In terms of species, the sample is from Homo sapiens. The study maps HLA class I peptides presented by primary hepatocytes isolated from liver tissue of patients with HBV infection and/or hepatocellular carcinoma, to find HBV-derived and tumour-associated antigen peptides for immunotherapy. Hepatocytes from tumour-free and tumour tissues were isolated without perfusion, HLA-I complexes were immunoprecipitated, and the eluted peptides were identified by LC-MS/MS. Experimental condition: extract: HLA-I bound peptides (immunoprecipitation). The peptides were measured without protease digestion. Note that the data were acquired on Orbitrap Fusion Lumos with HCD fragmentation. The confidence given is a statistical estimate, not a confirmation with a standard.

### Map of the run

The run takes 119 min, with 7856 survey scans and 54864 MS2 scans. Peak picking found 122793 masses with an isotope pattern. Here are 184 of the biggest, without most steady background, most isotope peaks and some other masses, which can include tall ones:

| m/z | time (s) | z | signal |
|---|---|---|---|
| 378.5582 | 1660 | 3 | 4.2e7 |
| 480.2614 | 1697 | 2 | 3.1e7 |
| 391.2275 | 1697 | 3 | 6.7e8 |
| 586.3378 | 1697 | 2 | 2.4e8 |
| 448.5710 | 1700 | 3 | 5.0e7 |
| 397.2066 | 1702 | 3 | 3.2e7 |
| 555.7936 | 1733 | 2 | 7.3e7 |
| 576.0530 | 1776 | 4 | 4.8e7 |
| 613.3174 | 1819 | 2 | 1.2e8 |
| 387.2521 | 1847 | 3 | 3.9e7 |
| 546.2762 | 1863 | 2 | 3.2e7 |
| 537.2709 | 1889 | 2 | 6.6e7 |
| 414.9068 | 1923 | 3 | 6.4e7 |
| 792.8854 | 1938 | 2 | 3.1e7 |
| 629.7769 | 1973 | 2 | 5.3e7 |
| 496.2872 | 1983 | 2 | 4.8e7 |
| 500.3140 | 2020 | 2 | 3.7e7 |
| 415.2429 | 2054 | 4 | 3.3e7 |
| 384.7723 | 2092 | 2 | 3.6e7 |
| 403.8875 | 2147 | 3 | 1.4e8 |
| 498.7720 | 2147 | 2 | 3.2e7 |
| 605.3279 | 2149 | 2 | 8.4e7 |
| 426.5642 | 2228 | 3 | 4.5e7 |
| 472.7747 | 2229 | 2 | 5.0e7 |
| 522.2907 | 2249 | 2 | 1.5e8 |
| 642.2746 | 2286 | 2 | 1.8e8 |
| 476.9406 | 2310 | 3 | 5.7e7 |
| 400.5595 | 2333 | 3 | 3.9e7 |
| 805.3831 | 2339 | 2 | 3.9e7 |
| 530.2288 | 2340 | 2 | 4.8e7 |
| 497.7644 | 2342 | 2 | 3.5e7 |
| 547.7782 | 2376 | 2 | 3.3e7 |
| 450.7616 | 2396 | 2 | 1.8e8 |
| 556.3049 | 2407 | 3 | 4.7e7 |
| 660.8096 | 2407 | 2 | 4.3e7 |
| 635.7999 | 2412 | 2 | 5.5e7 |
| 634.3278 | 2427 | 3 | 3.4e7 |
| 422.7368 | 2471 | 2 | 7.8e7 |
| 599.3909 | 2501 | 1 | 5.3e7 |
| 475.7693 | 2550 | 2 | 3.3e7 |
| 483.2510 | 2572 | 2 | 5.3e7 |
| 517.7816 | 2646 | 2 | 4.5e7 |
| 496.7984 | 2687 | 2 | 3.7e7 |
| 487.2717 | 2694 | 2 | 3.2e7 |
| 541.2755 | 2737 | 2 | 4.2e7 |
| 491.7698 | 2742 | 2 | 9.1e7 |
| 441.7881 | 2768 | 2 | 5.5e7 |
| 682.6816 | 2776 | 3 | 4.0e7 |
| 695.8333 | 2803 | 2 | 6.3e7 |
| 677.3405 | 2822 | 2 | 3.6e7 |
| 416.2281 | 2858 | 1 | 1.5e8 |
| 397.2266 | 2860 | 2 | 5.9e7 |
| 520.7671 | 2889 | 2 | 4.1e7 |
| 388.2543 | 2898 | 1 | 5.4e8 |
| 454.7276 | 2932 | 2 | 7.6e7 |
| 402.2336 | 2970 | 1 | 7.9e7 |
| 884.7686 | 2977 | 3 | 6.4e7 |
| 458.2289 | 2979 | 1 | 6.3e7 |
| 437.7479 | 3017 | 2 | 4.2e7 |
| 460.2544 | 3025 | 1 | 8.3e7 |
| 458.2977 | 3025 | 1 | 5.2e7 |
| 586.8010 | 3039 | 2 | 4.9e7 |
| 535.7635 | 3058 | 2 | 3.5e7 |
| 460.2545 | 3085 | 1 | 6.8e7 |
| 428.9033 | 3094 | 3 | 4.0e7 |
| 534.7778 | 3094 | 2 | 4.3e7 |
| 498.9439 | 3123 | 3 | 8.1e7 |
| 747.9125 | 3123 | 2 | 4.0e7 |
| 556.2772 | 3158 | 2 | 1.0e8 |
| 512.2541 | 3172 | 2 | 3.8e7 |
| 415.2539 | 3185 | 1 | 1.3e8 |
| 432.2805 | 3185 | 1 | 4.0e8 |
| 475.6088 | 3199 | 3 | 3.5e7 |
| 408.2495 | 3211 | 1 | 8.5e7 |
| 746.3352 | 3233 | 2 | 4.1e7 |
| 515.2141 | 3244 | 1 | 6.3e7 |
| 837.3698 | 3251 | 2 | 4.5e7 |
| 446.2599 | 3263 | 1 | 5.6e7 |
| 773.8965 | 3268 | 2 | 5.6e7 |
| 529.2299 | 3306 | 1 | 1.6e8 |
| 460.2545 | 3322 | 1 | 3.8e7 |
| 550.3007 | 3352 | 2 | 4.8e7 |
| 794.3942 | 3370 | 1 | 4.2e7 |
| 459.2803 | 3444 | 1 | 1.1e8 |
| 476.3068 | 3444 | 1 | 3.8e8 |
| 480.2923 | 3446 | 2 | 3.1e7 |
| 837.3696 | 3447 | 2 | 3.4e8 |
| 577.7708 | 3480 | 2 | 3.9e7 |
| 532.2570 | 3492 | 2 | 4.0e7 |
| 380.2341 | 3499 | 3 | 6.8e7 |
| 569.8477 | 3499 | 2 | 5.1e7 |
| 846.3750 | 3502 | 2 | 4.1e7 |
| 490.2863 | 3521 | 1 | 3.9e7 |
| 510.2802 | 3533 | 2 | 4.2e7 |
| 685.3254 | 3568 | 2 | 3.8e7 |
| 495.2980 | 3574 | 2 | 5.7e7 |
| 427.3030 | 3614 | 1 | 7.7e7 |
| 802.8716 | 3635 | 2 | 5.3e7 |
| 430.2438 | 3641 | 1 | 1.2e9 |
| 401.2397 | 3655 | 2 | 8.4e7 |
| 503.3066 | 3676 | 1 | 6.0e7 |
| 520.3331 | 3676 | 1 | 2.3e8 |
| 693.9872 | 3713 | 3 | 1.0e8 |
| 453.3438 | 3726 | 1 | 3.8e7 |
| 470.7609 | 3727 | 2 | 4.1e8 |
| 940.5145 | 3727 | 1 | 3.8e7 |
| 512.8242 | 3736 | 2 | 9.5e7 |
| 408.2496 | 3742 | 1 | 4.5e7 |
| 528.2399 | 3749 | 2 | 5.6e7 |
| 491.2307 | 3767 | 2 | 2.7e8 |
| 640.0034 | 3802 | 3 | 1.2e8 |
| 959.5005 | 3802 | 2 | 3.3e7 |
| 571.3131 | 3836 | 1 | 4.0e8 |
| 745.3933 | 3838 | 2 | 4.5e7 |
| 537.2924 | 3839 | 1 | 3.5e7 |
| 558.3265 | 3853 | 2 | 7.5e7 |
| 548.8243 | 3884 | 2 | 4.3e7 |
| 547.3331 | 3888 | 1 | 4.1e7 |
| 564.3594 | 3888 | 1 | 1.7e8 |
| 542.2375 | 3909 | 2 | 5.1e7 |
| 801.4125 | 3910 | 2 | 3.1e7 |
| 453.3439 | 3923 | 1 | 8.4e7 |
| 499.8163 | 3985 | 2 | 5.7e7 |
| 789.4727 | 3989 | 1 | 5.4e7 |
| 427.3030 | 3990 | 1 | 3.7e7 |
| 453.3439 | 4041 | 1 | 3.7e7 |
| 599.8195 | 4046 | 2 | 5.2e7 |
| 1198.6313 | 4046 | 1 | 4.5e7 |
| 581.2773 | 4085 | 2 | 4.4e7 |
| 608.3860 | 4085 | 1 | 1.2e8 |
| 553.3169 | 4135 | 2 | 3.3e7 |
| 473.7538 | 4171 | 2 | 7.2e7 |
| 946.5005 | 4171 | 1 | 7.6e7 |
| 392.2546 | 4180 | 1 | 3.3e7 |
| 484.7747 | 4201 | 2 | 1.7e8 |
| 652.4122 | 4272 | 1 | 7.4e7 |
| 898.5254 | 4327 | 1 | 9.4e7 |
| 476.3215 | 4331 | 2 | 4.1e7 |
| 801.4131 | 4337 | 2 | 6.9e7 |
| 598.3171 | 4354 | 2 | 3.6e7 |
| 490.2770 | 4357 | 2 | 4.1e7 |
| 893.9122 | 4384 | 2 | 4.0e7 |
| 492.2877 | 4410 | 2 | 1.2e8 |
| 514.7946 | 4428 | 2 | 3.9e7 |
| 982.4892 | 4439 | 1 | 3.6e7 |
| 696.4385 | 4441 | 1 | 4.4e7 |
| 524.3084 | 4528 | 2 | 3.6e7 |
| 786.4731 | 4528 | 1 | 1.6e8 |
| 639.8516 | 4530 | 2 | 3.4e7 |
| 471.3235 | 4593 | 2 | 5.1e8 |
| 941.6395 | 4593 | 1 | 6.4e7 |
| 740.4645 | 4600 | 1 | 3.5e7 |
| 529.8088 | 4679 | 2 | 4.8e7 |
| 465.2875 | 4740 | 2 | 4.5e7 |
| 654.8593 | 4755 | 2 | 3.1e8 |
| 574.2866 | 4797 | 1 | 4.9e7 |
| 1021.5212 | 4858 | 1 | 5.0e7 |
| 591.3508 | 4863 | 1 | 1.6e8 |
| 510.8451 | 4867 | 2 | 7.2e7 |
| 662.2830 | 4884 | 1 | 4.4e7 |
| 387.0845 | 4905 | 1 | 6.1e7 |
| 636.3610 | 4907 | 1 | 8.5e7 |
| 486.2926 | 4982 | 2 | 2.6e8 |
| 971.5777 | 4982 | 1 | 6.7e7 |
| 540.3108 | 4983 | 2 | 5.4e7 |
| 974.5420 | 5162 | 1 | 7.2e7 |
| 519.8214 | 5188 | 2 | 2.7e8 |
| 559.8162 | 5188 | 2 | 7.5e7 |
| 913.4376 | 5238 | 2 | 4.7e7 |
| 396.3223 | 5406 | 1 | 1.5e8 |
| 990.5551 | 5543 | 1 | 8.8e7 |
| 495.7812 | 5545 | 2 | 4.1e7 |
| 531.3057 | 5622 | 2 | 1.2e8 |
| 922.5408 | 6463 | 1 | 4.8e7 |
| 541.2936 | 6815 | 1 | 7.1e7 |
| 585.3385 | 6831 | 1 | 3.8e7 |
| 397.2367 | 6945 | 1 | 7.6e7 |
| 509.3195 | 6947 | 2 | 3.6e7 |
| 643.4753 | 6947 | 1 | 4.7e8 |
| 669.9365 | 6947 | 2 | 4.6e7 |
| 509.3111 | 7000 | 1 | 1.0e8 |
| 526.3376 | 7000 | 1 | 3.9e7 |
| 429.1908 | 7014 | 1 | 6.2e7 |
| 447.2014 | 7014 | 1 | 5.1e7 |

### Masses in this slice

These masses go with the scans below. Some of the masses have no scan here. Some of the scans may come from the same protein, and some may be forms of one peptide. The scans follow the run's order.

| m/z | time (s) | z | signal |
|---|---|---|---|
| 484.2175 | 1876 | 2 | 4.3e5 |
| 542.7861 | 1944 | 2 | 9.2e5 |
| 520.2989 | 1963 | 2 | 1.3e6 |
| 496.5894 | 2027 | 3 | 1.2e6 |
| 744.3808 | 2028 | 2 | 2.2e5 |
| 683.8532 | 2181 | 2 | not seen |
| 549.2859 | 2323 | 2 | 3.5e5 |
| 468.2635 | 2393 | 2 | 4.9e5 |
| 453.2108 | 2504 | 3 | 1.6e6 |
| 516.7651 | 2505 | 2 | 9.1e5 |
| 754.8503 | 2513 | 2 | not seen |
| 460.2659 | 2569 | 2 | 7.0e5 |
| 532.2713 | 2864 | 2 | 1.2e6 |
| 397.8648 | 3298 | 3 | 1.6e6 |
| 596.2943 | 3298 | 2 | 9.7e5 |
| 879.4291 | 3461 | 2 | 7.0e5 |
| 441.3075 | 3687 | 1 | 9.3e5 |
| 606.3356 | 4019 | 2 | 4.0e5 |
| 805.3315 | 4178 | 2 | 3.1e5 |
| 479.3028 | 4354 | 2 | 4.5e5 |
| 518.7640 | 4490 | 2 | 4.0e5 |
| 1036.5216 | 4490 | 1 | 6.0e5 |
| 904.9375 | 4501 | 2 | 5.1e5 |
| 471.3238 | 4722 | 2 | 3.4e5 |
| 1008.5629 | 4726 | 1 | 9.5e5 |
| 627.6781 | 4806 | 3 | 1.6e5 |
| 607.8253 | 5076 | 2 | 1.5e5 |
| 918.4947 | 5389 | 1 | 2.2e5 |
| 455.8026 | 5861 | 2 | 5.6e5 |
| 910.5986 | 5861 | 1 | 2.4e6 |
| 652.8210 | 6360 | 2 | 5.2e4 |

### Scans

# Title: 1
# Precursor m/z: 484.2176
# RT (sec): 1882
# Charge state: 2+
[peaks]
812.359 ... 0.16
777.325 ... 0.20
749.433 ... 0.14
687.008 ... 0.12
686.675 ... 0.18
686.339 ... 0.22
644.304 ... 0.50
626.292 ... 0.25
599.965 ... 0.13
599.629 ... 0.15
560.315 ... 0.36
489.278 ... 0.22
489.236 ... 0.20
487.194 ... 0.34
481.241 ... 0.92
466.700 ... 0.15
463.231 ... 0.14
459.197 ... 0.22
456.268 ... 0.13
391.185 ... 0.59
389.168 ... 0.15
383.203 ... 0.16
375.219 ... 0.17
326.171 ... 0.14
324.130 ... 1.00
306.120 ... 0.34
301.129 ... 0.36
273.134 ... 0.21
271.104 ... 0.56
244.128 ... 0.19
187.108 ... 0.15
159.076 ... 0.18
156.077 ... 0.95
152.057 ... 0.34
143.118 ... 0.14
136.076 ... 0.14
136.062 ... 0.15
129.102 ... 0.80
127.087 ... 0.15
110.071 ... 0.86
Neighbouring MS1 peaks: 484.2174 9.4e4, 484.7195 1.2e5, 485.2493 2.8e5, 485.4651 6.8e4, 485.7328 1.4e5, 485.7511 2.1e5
Assignment: GEHYPLDH [99%]
Peak assignments: b3 324.13; y1 156.08; y4 481.24; imm. H 110.07; y6 2+ 391.19; y2 271.10; y5 644.30; HY internal 301.13; b3-H2O 306.12; b4 487.19; y5-H2O 626.29; a4 459.20; HY-CO internal 273.13; YPLD internal 489.24; a2 159.08; b7 812.36; PLD internal 326.17; y4-H2O 463.23; imm. Y 136.08

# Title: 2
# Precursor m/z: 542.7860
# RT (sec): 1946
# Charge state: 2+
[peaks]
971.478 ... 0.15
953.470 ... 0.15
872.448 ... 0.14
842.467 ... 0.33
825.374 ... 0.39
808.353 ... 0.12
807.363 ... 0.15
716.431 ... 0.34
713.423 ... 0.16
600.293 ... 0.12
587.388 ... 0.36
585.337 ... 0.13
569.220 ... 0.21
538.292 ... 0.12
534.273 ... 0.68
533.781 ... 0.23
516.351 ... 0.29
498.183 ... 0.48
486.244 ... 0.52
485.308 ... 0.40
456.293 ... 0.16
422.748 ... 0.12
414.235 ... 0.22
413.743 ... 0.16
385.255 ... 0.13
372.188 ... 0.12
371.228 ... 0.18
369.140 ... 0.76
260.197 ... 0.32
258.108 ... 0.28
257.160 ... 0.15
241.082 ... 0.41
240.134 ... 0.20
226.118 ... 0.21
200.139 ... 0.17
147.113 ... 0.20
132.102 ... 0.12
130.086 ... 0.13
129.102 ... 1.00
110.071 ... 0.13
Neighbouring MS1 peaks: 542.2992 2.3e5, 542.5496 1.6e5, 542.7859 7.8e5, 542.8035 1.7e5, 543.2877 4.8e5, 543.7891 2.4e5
Assignment: (-17.03)-QEQEAKQKL [99%]
Peak assignments: b3 369.14; parent-NH3 2+ 534.27; b4 498.18; b2 241.08; b7 825.37; y5 587.39; y6 716.43; y2 260.20; y4 516.35; EQ internal 258.11; parent-H2O 2+ 533.78; y7-NH3 2+ 414.24; b5 569.22; y3-NH3 371.23; AK internal 200.14; y7-H2O 2+ 413.74; AKQK internal 456.29; KQ internal 257.16; b8 953.47; b7-H2O 807.36; KQK internal 385.26; b7-NH3 808.35; y1 132.10; y7 2+ 422.75

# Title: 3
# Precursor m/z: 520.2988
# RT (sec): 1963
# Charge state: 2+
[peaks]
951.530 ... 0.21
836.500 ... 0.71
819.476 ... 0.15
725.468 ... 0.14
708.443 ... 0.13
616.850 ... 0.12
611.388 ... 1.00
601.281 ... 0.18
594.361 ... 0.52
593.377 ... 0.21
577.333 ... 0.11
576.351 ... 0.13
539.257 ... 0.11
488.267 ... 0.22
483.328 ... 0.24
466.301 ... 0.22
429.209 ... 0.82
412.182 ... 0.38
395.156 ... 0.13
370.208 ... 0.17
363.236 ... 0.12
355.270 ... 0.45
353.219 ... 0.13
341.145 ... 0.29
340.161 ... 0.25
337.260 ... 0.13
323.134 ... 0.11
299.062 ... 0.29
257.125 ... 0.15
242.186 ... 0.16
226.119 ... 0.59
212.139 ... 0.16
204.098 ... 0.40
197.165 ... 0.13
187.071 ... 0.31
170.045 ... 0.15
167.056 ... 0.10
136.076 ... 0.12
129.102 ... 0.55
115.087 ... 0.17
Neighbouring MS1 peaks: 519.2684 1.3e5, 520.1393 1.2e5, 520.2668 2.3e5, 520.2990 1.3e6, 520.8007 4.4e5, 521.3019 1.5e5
Assignment: KLIQQPQNA [99%]
Peak assignments: b5 611.39; y4 429.21; b7 836.50; QP internal 226.12; b5-NH3 594.36; b3 355.27; y2 204.10; y4-NH3 412.18; y2-NH3 187.07; PQN internal 340.16; b4 483.33; b4-NH3 466.30; b5-H2O 593.38; IQQ internal 370.21; b2 242.19; b7-NH3 819.48; QQ internal 257.13; b3-H2O 337.26; b6 708.44

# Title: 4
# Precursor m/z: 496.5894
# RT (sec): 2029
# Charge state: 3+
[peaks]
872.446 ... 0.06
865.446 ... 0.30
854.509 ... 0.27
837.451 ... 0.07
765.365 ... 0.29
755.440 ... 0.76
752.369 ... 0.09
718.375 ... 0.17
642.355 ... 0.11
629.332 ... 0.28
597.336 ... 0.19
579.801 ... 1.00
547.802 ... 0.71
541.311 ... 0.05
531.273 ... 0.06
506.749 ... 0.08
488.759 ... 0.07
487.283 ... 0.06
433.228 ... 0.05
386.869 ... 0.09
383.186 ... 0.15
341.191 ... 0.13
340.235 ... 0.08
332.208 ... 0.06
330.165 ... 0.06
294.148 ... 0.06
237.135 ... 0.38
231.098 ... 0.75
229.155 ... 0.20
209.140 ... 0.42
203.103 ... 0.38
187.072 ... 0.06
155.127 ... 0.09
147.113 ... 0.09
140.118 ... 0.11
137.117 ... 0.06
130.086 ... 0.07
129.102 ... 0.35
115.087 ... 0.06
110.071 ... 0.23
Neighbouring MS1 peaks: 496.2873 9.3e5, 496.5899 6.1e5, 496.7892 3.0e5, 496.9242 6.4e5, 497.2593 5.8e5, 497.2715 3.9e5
Assignment: TEVPGPRSQELM(+15.99)K [90%]
Peak assignments: y10 2+ 579.80; b2 231.10; y10-CH4SO 2+ 547.80; a2 203.10; y1-H2O 129.10; y11 2+ 629.33; y11-CH4SO 2+ 597.34; PRS internal 341.19; y1 147.11; y10 3+ 386.87; y1-NH3 130.09; y9 2+ 531.27; y2 294.15; b3 330.17

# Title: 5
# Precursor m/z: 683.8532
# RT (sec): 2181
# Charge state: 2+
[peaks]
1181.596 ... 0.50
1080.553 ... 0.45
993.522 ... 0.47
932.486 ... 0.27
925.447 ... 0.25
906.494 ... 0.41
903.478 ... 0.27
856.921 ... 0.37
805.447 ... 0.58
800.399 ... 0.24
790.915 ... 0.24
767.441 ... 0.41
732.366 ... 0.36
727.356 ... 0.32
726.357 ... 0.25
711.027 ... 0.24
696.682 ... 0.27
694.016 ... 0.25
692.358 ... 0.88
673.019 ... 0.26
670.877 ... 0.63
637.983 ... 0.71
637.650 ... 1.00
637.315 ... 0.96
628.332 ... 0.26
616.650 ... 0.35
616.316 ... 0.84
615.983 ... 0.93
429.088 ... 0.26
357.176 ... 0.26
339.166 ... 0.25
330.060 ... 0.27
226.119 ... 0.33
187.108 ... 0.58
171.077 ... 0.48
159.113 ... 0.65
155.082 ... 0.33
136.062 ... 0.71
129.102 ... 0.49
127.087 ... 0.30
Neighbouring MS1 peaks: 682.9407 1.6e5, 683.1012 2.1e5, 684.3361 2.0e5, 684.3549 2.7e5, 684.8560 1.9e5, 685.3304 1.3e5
Assignment: unassigned

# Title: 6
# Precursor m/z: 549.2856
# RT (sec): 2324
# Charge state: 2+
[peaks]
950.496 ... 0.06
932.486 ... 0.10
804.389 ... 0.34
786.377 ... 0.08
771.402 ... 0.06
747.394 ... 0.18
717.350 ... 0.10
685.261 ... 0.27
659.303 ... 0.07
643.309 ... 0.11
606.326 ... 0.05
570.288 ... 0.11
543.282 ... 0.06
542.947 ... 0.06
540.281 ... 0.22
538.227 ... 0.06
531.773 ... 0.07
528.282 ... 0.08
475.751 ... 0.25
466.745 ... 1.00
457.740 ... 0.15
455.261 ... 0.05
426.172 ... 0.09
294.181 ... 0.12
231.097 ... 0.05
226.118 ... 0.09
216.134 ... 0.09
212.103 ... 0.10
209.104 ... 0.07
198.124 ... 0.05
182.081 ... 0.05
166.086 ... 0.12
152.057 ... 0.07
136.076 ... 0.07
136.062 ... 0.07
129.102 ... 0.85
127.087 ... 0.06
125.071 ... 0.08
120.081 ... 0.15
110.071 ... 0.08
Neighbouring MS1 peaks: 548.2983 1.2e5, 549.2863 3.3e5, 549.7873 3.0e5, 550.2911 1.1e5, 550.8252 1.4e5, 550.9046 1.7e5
Assignment: (-17.03)-QSKKDFSKF [99%]
Peak assignments: b8 2+ 466.75; b7 804.39; parent-H2O 2+ 540.28; b8-H2O 2+ 457.74; imm. F 120.08; y1 166.09; y2 294.18; b5 570.29; y5 643.31; b8 932.49; b6 717.35; SK internal 216.13; y4 528.28; b7-H2O 786.38; y6 771.40; b4 455.26; SK-H2O internal 198.12

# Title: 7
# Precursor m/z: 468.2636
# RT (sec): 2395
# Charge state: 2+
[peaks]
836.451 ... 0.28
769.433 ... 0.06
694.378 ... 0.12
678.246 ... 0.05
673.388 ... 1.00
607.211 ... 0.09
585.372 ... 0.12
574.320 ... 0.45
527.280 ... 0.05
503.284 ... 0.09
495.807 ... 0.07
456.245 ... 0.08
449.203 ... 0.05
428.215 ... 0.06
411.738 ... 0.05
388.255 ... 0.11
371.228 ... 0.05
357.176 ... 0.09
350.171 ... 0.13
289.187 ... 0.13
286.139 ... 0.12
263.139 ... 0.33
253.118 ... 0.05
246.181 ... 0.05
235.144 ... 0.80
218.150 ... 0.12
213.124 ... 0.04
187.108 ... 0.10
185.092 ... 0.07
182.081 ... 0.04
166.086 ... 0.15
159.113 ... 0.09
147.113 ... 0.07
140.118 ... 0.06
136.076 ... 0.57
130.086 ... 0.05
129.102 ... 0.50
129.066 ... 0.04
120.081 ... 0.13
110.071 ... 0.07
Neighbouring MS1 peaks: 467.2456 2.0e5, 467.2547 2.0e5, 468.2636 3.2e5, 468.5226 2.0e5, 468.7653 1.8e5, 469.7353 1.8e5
Assignment: VYVADVAAK [99%]
Peak assignments: y7 673.39; a2 235.14; imm. Y 136.08; y1-H2O 129.10; y6 574.32; b2 263.14; y8 836.45; y3 289.19; VAD internal 286.14; y2 218.15; y4 388.26; y5 503.28; ADVA internal 357.18; y1 147.11; y4-NH3 371.23; y1-NH3 130.09; YVAD internal 449.20

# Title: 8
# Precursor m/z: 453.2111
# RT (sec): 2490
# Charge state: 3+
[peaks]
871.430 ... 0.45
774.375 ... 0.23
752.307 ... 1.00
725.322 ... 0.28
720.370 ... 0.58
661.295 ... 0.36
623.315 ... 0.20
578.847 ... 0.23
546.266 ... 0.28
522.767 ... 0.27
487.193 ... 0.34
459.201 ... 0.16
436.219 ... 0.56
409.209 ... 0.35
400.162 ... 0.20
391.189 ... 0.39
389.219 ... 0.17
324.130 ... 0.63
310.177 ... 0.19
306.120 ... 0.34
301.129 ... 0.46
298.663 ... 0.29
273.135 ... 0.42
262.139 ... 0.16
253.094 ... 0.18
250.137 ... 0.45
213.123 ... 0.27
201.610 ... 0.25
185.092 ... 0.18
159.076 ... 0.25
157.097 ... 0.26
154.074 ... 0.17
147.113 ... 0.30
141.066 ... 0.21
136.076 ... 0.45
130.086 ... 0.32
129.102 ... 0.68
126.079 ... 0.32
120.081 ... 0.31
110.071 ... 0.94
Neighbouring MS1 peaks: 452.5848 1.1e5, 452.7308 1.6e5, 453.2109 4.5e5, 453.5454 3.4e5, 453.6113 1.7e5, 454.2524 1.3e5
Against scan 1, this peptide measures about 390.19 Da heavier. Shared peaks include that scan's b3 and b4. Shifted by that mass: that scan's y1 to 546.27 (y4 here), y2 to 661.30 (y5 here), y4 to 871.43 (y7 here).
Assignment: GEHYPLDHFDK [99%]
Peak assignments: imm. H 110.07; y1-H2O 129.10; b3 324.13; y7 2+ 436.22; HY internal 301.13; y7 871.43; imm. Y 136.08; HY-CO internal 273.14; y9 3+ 391.19; y5 661.30; y3 409.21; b4 487.19; b3-H2O 306.12; y1-NH3 130.09; imm. F 120.08; y1 147.11; y4 546.27; PLDHFD internal 725.32; a2 159.08; y6 774.38; DHF internal 400.16; DH internal 253.09; y2 262.14; a4 459.20

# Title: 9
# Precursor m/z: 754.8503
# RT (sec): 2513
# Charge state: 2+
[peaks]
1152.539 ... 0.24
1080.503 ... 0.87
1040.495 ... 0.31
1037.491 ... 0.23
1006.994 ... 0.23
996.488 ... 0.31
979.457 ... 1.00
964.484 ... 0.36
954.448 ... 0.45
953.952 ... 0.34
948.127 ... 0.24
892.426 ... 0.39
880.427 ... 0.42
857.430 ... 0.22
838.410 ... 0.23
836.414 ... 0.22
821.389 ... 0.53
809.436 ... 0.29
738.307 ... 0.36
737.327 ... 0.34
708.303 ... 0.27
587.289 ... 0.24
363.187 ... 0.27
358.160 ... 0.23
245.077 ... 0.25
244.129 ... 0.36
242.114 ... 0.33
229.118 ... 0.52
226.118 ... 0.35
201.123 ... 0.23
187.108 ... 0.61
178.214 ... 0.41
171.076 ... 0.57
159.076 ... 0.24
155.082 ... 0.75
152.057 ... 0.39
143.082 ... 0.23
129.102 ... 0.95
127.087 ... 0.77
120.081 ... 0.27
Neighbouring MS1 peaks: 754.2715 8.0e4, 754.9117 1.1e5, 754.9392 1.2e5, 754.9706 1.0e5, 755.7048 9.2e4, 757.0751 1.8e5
Assignment: LDEATSALDTESEK [99%]
Peak assignments: y9 979.46; y1-H2O 129.10; y10 1080.50; y7 821.39; b2 229.12; y8 892.43; y6 708.30; y3 363.19; b3 358.16; a2 201.12

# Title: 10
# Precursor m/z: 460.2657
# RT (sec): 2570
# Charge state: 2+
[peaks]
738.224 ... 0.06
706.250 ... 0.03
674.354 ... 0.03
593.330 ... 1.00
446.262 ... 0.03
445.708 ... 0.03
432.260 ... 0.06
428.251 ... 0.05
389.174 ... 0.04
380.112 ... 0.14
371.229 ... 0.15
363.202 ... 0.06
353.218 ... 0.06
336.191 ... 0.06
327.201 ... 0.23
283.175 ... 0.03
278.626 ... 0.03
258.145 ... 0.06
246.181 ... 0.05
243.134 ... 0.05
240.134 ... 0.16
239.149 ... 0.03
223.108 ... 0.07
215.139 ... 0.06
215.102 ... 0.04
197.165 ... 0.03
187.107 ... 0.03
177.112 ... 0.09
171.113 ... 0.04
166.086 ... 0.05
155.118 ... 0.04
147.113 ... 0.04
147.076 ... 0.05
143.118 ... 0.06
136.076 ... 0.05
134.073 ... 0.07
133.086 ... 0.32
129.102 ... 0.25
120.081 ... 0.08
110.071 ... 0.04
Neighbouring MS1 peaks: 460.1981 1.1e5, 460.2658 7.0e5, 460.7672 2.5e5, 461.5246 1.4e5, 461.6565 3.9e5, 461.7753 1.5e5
Assignment: unassigned

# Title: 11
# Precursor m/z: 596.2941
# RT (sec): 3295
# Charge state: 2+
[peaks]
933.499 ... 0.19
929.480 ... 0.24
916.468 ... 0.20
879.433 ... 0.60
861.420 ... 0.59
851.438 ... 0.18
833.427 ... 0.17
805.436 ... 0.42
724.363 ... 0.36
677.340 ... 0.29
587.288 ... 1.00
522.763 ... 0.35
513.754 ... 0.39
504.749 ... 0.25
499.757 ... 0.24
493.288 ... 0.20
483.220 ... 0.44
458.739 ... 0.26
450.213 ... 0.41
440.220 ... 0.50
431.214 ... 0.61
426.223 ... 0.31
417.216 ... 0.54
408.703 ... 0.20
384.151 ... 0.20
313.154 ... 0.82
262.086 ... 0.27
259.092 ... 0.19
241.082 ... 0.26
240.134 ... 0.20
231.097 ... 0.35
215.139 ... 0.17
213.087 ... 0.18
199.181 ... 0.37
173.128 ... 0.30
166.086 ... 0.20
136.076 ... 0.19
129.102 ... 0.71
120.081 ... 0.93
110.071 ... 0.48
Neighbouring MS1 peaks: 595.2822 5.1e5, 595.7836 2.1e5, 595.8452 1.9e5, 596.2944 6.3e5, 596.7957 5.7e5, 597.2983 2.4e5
Assignment: EEQKNLHFF [99%]
Peak assignments: parent-H2O 2+ 587.29; imm. F 120.08; y2 313.15; b7-H2O 2+ 431.21; b7 879.43; b7-H2O 861.42; b7 2+ 440.22; imm. H 110.07; y6 805.44; y3 450.21; b8 2+ 513.75; b6-H2O 724.36; a2 231.10; y8-H2O 2+ 522.76; y5 677.34; b2-H2O 241.08; y7-NH3 2+ 458.74; b8-H2O 2+ 504.75; y7-NH3 916.47; KNLH internal 493.29; y1 166.09; y7 933.50; b2 259.09; a7 851.44

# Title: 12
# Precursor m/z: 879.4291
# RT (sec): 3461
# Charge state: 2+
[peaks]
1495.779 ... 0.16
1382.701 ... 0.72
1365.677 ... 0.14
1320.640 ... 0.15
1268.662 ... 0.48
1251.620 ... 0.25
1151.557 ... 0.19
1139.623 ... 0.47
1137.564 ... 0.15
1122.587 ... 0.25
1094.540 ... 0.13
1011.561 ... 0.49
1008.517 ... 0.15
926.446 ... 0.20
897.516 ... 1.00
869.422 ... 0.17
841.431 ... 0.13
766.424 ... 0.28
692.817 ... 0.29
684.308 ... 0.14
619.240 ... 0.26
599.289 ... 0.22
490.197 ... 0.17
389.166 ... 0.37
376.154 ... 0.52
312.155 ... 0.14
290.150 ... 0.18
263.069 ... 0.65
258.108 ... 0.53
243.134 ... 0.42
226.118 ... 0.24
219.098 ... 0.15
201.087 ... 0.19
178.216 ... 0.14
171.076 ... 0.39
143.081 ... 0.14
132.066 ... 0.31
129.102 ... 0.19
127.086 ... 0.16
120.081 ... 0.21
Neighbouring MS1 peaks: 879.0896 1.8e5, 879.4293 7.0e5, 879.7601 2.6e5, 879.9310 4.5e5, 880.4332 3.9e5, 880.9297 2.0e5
Assignment: M(+15.99)DLNEQNPRAQALEI [99%]
Peak assignments: y8 897.52; y12 1382.70; b2 263.07; EQ internal 258.11; b3 376.15; y9 1011.56; y11 1268.66; y10 1139.62; y2-H2O 243.13; b12 2+ 692.82; b5 619.24; y10-NH3 1122.59; b4 490.20; y13 1495.78; b12-NH3 2+ 684.31; b3-CH4SO 312.16; y12-NH3 1365.68

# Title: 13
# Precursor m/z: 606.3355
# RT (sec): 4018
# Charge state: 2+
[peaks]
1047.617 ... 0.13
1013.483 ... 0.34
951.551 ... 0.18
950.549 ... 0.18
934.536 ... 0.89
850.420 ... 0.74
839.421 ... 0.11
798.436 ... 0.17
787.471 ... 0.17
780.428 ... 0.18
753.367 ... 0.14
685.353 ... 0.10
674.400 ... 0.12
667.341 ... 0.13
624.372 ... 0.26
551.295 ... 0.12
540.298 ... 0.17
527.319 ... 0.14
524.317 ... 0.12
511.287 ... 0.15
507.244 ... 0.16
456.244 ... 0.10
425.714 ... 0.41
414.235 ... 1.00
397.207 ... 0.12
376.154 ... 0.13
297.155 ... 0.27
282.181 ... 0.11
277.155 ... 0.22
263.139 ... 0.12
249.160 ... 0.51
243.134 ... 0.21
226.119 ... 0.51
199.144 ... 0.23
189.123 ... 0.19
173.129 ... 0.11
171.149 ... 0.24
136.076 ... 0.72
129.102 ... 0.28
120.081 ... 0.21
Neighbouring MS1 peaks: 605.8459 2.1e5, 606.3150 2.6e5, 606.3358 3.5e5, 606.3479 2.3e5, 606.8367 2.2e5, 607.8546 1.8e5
Assignment: SSPLATQIPQAV [90%]
Peak assignments: y4 414.24; PQA internal 297.16; PLATQI internal 624.37; y2 189.12; b8-H2O 780.43; b8 798.44; PLATQ internal 511.29; y5 527.32; b7-H2O 667.34; y4-NH3 397.21; PLA internal 282.18; b7 685.35; b5 456.24

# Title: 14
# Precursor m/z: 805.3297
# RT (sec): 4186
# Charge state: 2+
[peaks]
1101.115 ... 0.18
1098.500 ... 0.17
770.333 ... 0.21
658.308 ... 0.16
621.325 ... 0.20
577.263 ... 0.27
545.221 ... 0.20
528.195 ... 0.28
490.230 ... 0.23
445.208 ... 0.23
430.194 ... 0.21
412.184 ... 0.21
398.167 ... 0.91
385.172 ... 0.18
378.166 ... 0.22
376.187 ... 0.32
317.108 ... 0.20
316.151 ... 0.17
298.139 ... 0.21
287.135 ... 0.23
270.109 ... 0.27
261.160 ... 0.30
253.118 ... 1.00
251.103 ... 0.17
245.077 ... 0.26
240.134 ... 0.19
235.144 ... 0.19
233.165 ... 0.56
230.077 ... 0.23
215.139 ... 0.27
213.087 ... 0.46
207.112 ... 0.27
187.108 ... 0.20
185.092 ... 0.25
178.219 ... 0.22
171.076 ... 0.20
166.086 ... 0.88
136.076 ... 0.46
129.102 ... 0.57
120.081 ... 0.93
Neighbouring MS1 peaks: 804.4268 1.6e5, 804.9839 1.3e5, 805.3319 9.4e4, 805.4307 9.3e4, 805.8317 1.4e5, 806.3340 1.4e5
Assignment: VYDYSAADEDEVSF [90%]
Peak assignments: y2 253.12; imm. F 120.08; y1 166.09; imm. Y 136.08; b3 378.17; EVS-H2O internal 298.14; b7 770.33; a2 235.14; EVS internal 316.15

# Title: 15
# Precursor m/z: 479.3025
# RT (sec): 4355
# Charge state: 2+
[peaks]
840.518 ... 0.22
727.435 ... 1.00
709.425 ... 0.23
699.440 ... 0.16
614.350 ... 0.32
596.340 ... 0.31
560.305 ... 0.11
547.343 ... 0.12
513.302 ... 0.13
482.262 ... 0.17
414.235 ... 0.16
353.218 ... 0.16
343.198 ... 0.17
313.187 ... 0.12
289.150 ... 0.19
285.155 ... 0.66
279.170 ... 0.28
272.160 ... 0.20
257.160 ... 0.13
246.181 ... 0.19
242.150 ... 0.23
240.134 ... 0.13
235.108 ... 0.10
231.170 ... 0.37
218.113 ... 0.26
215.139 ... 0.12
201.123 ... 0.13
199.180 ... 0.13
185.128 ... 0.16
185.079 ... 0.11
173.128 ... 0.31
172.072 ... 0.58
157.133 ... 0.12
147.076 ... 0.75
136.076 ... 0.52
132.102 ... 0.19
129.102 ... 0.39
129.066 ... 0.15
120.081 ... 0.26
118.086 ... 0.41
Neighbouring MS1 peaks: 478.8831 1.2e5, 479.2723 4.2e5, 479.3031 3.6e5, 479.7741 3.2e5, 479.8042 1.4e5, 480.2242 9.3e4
Assignment: KVGDITILV [75%]; alternatively IGSAALTILV [15%]
The fragments do not clearly separate these candidates.
Peak assignments for the first candidate: b7 727.44; y1 118.09; y2 231.17; b6 614.35; b6-H2O 596.34; b7-H2O 709.43; b8 840.52; a7 699.44; b5 513.30

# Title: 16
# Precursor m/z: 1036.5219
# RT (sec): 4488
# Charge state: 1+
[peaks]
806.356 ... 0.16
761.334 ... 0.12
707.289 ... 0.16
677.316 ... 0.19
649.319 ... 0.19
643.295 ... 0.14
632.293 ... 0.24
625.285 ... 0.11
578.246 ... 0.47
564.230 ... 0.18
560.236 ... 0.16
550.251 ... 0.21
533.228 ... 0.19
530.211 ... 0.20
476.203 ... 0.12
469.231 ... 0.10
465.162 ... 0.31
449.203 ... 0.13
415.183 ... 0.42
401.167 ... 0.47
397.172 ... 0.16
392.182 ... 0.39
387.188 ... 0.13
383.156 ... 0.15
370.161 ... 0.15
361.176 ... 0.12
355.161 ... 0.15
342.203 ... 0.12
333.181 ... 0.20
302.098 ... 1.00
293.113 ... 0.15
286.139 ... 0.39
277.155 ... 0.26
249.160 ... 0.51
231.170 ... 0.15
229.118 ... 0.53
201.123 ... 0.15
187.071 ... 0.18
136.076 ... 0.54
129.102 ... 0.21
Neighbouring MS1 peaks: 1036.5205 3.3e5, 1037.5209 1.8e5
Assignment: YLDGEVELV [99%]
Peak assignments: DGE internal 302.10; imm. Y 136.08; a2 249.16; DGEV internal 401.17; b5 578.25; LDGE internal 415.18; LDG internal 286.14; b3 392.18; b2 277.16; a5 550.25; a6 649.32; b6 677.32; b7 806.36; b5-H2O 560.24; y2 231.17; b4 449.20; y3-H2O 342.20

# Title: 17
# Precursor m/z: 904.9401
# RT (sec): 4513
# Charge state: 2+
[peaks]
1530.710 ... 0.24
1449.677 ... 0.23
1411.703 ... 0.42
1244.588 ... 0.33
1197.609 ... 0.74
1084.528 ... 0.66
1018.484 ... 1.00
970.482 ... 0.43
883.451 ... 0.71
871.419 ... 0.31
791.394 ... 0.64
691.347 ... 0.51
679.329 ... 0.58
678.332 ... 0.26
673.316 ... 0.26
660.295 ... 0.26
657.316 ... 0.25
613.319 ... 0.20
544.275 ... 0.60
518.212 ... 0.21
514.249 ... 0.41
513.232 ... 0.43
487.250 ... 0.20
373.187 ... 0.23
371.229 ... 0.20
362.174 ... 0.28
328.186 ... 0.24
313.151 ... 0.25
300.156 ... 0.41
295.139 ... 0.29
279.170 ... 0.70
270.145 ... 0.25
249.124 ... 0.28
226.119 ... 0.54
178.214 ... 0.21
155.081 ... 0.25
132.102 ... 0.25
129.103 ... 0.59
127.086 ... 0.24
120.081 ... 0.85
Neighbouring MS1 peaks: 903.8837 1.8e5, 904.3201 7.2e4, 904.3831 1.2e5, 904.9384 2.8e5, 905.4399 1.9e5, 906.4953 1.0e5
Assignment: SSLDDKPQFPGASAEFI [90%]
Peak assignments: b9 1018.48; imm. F 120.08; y2 279.17; y8 791.39; PGA internal 226.12; PGASAE internal 513.23; b8 871.42; PGAS internal 313.15; b3-H2O 270.15; y1 132.10; b15 1530.71; PQF internal 373.19; b5 518.21

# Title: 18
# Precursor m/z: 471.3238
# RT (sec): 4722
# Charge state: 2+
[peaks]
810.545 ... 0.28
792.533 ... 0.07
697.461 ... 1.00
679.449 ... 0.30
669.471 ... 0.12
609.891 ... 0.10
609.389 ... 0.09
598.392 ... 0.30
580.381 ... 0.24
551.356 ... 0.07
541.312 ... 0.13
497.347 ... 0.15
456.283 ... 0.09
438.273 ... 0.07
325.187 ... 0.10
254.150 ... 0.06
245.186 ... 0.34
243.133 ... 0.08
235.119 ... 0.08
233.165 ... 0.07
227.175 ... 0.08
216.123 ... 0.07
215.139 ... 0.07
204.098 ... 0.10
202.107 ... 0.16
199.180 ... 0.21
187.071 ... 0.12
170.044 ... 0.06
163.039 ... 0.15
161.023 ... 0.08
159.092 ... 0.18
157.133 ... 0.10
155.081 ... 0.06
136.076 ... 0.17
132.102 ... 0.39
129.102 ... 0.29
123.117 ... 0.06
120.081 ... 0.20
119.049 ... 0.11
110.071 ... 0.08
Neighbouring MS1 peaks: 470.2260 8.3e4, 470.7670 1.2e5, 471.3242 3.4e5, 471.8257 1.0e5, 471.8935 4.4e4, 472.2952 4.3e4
Assignment: KLLAATVLL [85%]
Peak assignments: b7 697.46; y1 132.10; y2 245.19; b6 598.39; b7-H2O 679.45; b8 810.55; b6-H2O 580.38; b5 497.35; a7 669.47; y2-H2O 227.18; b8-H2O 792.53

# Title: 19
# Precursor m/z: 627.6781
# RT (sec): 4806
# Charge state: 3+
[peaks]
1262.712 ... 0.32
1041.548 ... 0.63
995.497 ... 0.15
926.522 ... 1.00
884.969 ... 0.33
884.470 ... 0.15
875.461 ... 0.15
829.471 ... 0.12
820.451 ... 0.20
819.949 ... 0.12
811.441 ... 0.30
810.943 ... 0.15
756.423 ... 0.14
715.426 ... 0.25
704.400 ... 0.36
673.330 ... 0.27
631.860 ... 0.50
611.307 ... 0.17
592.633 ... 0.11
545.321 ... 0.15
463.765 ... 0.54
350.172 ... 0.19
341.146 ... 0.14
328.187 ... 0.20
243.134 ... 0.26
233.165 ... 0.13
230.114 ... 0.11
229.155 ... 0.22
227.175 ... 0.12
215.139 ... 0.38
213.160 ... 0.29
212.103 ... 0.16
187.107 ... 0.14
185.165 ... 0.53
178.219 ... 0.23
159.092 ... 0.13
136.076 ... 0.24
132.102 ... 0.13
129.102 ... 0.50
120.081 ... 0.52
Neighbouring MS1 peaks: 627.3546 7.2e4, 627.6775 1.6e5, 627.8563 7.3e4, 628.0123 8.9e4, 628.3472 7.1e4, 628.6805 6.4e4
Assignment: IEQTFPFSKVPEAFLK [90%]
Peak assignments: imm. F 120.08; y11 2+ 631.86; y1-H2O 129.10; a2 215.14; y6 704.40; y11 1262.71; y14-NH3 2+ 811.44; b2 243.13; y14 2+ 13C 820.45; y15 2+ 884.47; y15-H2O 2+ 875.46; y14-H2O 2+ 810.94; y14 2+ 819.95
Probably co-isolated: IVDPNGLARLW, 2+, precursor 627.35. Ions: b2 213.16; b3 328.19; y4 545.32; y6 715.43; y7 829.47; y8 926.52; y9 1041.55

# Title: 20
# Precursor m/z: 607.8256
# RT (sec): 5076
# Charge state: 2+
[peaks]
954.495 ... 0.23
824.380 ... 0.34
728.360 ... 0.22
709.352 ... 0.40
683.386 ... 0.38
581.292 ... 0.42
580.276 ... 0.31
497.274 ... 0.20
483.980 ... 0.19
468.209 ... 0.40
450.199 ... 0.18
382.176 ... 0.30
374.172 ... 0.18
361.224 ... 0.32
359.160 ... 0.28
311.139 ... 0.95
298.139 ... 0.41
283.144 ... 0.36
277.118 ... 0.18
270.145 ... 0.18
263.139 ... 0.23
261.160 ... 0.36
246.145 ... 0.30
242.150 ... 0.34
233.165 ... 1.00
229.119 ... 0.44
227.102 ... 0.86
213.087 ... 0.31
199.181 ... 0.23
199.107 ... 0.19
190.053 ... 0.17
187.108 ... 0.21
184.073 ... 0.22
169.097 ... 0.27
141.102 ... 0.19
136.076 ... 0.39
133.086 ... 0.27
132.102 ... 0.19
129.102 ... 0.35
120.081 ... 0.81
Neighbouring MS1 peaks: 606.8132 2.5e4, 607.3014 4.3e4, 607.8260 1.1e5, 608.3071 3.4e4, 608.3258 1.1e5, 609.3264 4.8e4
Assignment: not identified

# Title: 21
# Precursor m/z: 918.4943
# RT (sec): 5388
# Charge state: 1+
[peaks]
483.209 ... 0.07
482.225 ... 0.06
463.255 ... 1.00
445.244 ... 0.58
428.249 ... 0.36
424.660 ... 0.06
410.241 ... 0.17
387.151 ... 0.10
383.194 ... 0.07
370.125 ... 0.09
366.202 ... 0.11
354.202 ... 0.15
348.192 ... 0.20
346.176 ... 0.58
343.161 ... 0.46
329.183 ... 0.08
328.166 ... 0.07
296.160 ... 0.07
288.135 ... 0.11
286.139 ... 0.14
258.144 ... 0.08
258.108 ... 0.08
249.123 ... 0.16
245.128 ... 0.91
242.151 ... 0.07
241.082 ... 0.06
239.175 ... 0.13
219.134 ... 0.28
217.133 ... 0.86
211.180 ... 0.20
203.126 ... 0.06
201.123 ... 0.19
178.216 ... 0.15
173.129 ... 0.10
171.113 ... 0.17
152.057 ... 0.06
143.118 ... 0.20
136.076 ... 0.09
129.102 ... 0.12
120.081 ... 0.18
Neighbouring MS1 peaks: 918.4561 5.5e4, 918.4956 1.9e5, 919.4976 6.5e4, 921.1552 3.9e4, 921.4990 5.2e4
Assignment: GLDGIPFTV [99%]
Peak assignments: y4 463.26; y4-H2O 445.24; PFT internal 346.18; b4 343.16; y2 219.13; y3-H2O 348.19; a2 143.12; y2-H2O 201.12; imm. F 120.08; b2 171.11; b3 286.14; y3 366.20; a3 258.14; DGIP internal 383.19; PFT-H2O internal 328.17

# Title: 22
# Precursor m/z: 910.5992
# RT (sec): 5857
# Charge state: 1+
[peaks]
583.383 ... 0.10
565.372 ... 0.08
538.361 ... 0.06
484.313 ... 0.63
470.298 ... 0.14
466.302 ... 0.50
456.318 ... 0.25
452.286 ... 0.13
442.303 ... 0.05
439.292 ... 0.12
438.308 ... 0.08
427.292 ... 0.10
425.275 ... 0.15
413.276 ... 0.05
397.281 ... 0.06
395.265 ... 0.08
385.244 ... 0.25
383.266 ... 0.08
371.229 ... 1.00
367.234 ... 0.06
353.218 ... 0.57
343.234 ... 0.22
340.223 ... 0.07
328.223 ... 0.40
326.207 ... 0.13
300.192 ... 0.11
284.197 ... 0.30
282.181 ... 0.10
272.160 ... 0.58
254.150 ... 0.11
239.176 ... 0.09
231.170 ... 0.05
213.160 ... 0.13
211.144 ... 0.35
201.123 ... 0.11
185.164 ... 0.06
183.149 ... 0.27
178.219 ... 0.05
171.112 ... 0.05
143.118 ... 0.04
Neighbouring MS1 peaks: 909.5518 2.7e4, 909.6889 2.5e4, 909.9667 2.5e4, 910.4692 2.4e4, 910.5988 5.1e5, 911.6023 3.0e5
Assignment: SLAVLVPIV [95%]
Peak assignments: b4 371.23; b5 484.31; b3 272.16; b4-H2O 353.22; b5-H2O 466.30; y3 328.22; PI internal 211.14; LAV internal 284.20; PI-CO internal 183.15; a5 456.32; a4 343.23; y2-H2O 213.16; b2 201.12; b6 583.38; y4 427.29; b6-H2O 565.37; AVLV internal 383.27; LAVL internal 397.28; y2 231.17; AV internal 171.11; AV-CO internal 143.12

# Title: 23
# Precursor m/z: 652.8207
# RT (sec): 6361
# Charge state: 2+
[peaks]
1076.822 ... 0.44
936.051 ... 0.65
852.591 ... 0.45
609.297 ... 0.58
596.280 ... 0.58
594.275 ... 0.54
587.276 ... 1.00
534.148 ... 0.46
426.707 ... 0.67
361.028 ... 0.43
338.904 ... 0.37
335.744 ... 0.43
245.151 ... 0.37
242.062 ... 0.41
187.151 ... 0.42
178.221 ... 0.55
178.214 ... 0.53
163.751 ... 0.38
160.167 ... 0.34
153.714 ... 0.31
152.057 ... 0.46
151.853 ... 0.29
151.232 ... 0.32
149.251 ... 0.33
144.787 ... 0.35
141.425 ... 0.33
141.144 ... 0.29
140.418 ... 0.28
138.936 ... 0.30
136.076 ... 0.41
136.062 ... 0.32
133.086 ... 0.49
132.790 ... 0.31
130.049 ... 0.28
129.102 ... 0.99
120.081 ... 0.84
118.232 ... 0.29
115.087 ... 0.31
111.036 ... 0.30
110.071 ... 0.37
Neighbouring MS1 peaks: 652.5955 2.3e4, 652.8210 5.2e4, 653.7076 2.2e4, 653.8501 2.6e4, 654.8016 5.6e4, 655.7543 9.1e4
Assignment: unassigned

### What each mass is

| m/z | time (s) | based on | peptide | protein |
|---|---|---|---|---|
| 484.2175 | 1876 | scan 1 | GEHYPLDH | BCKDHA |
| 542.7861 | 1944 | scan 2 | (-17.03)-QEQEAKQKL | SSB |
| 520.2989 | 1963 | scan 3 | KLIQQPQNA | ABAT |
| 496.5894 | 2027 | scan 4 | TEVPGPRSQELM(+15.99)K | ABAT |
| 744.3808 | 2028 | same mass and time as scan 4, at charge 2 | TEVPGPRSQELM(+15.99)K | ABAT |
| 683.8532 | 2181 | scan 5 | unassigned | - |
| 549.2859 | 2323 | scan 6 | (-17.03)-QSKKDFSKF | TMBIM4 |
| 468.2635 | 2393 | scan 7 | VYVADVAAK | PON3 |
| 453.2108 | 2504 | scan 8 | GEHYPLDHFDK | BCKDHA |
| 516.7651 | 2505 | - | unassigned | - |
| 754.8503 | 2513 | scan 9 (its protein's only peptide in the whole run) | LDEATSALDTESEK | ABCB4 (or a close relative) (rests on one peptide) |
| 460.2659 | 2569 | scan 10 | unassigned | - |
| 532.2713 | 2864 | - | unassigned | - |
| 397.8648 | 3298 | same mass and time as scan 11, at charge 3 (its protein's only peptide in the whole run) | EEQKNLHFF | NRBP1 (rests on one peptide) |
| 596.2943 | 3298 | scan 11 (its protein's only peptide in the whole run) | EEQKNLHFF | NRBP1 (rests on one peptide) |
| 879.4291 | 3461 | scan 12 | M(+15.99)DLNEQNPRAQALEI | PON3 |
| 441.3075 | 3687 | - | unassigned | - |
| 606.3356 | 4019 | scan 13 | SSPLATQIPQAV | BCKDHA |
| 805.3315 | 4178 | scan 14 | VYDYSAADEDEVSF | LASP1 |
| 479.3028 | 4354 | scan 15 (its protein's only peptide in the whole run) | KVGDITILV (uncertain) | DHRS3, if the peptide is right (rests on one peptide) |
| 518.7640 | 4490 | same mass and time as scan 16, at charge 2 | YLDGEVELV | VAT1 |
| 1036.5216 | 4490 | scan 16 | YLDGEVELV | VAT1 |
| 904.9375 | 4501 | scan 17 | SSLDDKPQFPGASAEFI | BCKDHA |
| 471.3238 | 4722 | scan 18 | KLLAATVLL | APOA2 |
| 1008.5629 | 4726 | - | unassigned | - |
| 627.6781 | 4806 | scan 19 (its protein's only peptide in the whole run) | IEQTFPFSKVPEAFLK | RTN4IP1 (rests on one peptide) |
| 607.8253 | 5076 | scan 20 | unassigned | - |
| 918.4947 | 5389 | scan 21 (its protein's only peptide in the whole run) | GLDGIPFTV | TRIP6 (rests on one peptide) |
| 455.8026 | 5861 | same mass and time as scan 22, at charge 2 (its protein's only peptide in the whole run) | SLAVLVPIV | CPB2 (rests on one peptide) |
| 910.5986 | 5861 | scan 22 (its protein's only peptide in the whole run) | SLAVLVPIV | CPB2 (rests on one peptide) |
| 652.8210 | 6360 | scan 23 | unassigned | - |

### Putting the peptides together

- Scans 1, 8, 13 and 17: 4 peptides of 2-oxoisovalerate dehydrogenase subunit alpha, mitochondrial (BCKDHA, P12694). These scans cover residues 46-62, 206-217 and 435-445 of its 445 residues.
- Scans 3 and 4: 2 peptides of 4-aminobutyrate aminotransferase, mitochondrial (ABAT, P80404). These scans cover residues 48-60 and 114-122 of its 500 residues.
- Scans 7 and 12: 2 peptides of Serum paraoxonase/lactonase 3 (PON3, Q15166). These scans cover residues 88-102 and 234-242 of its 354 residues.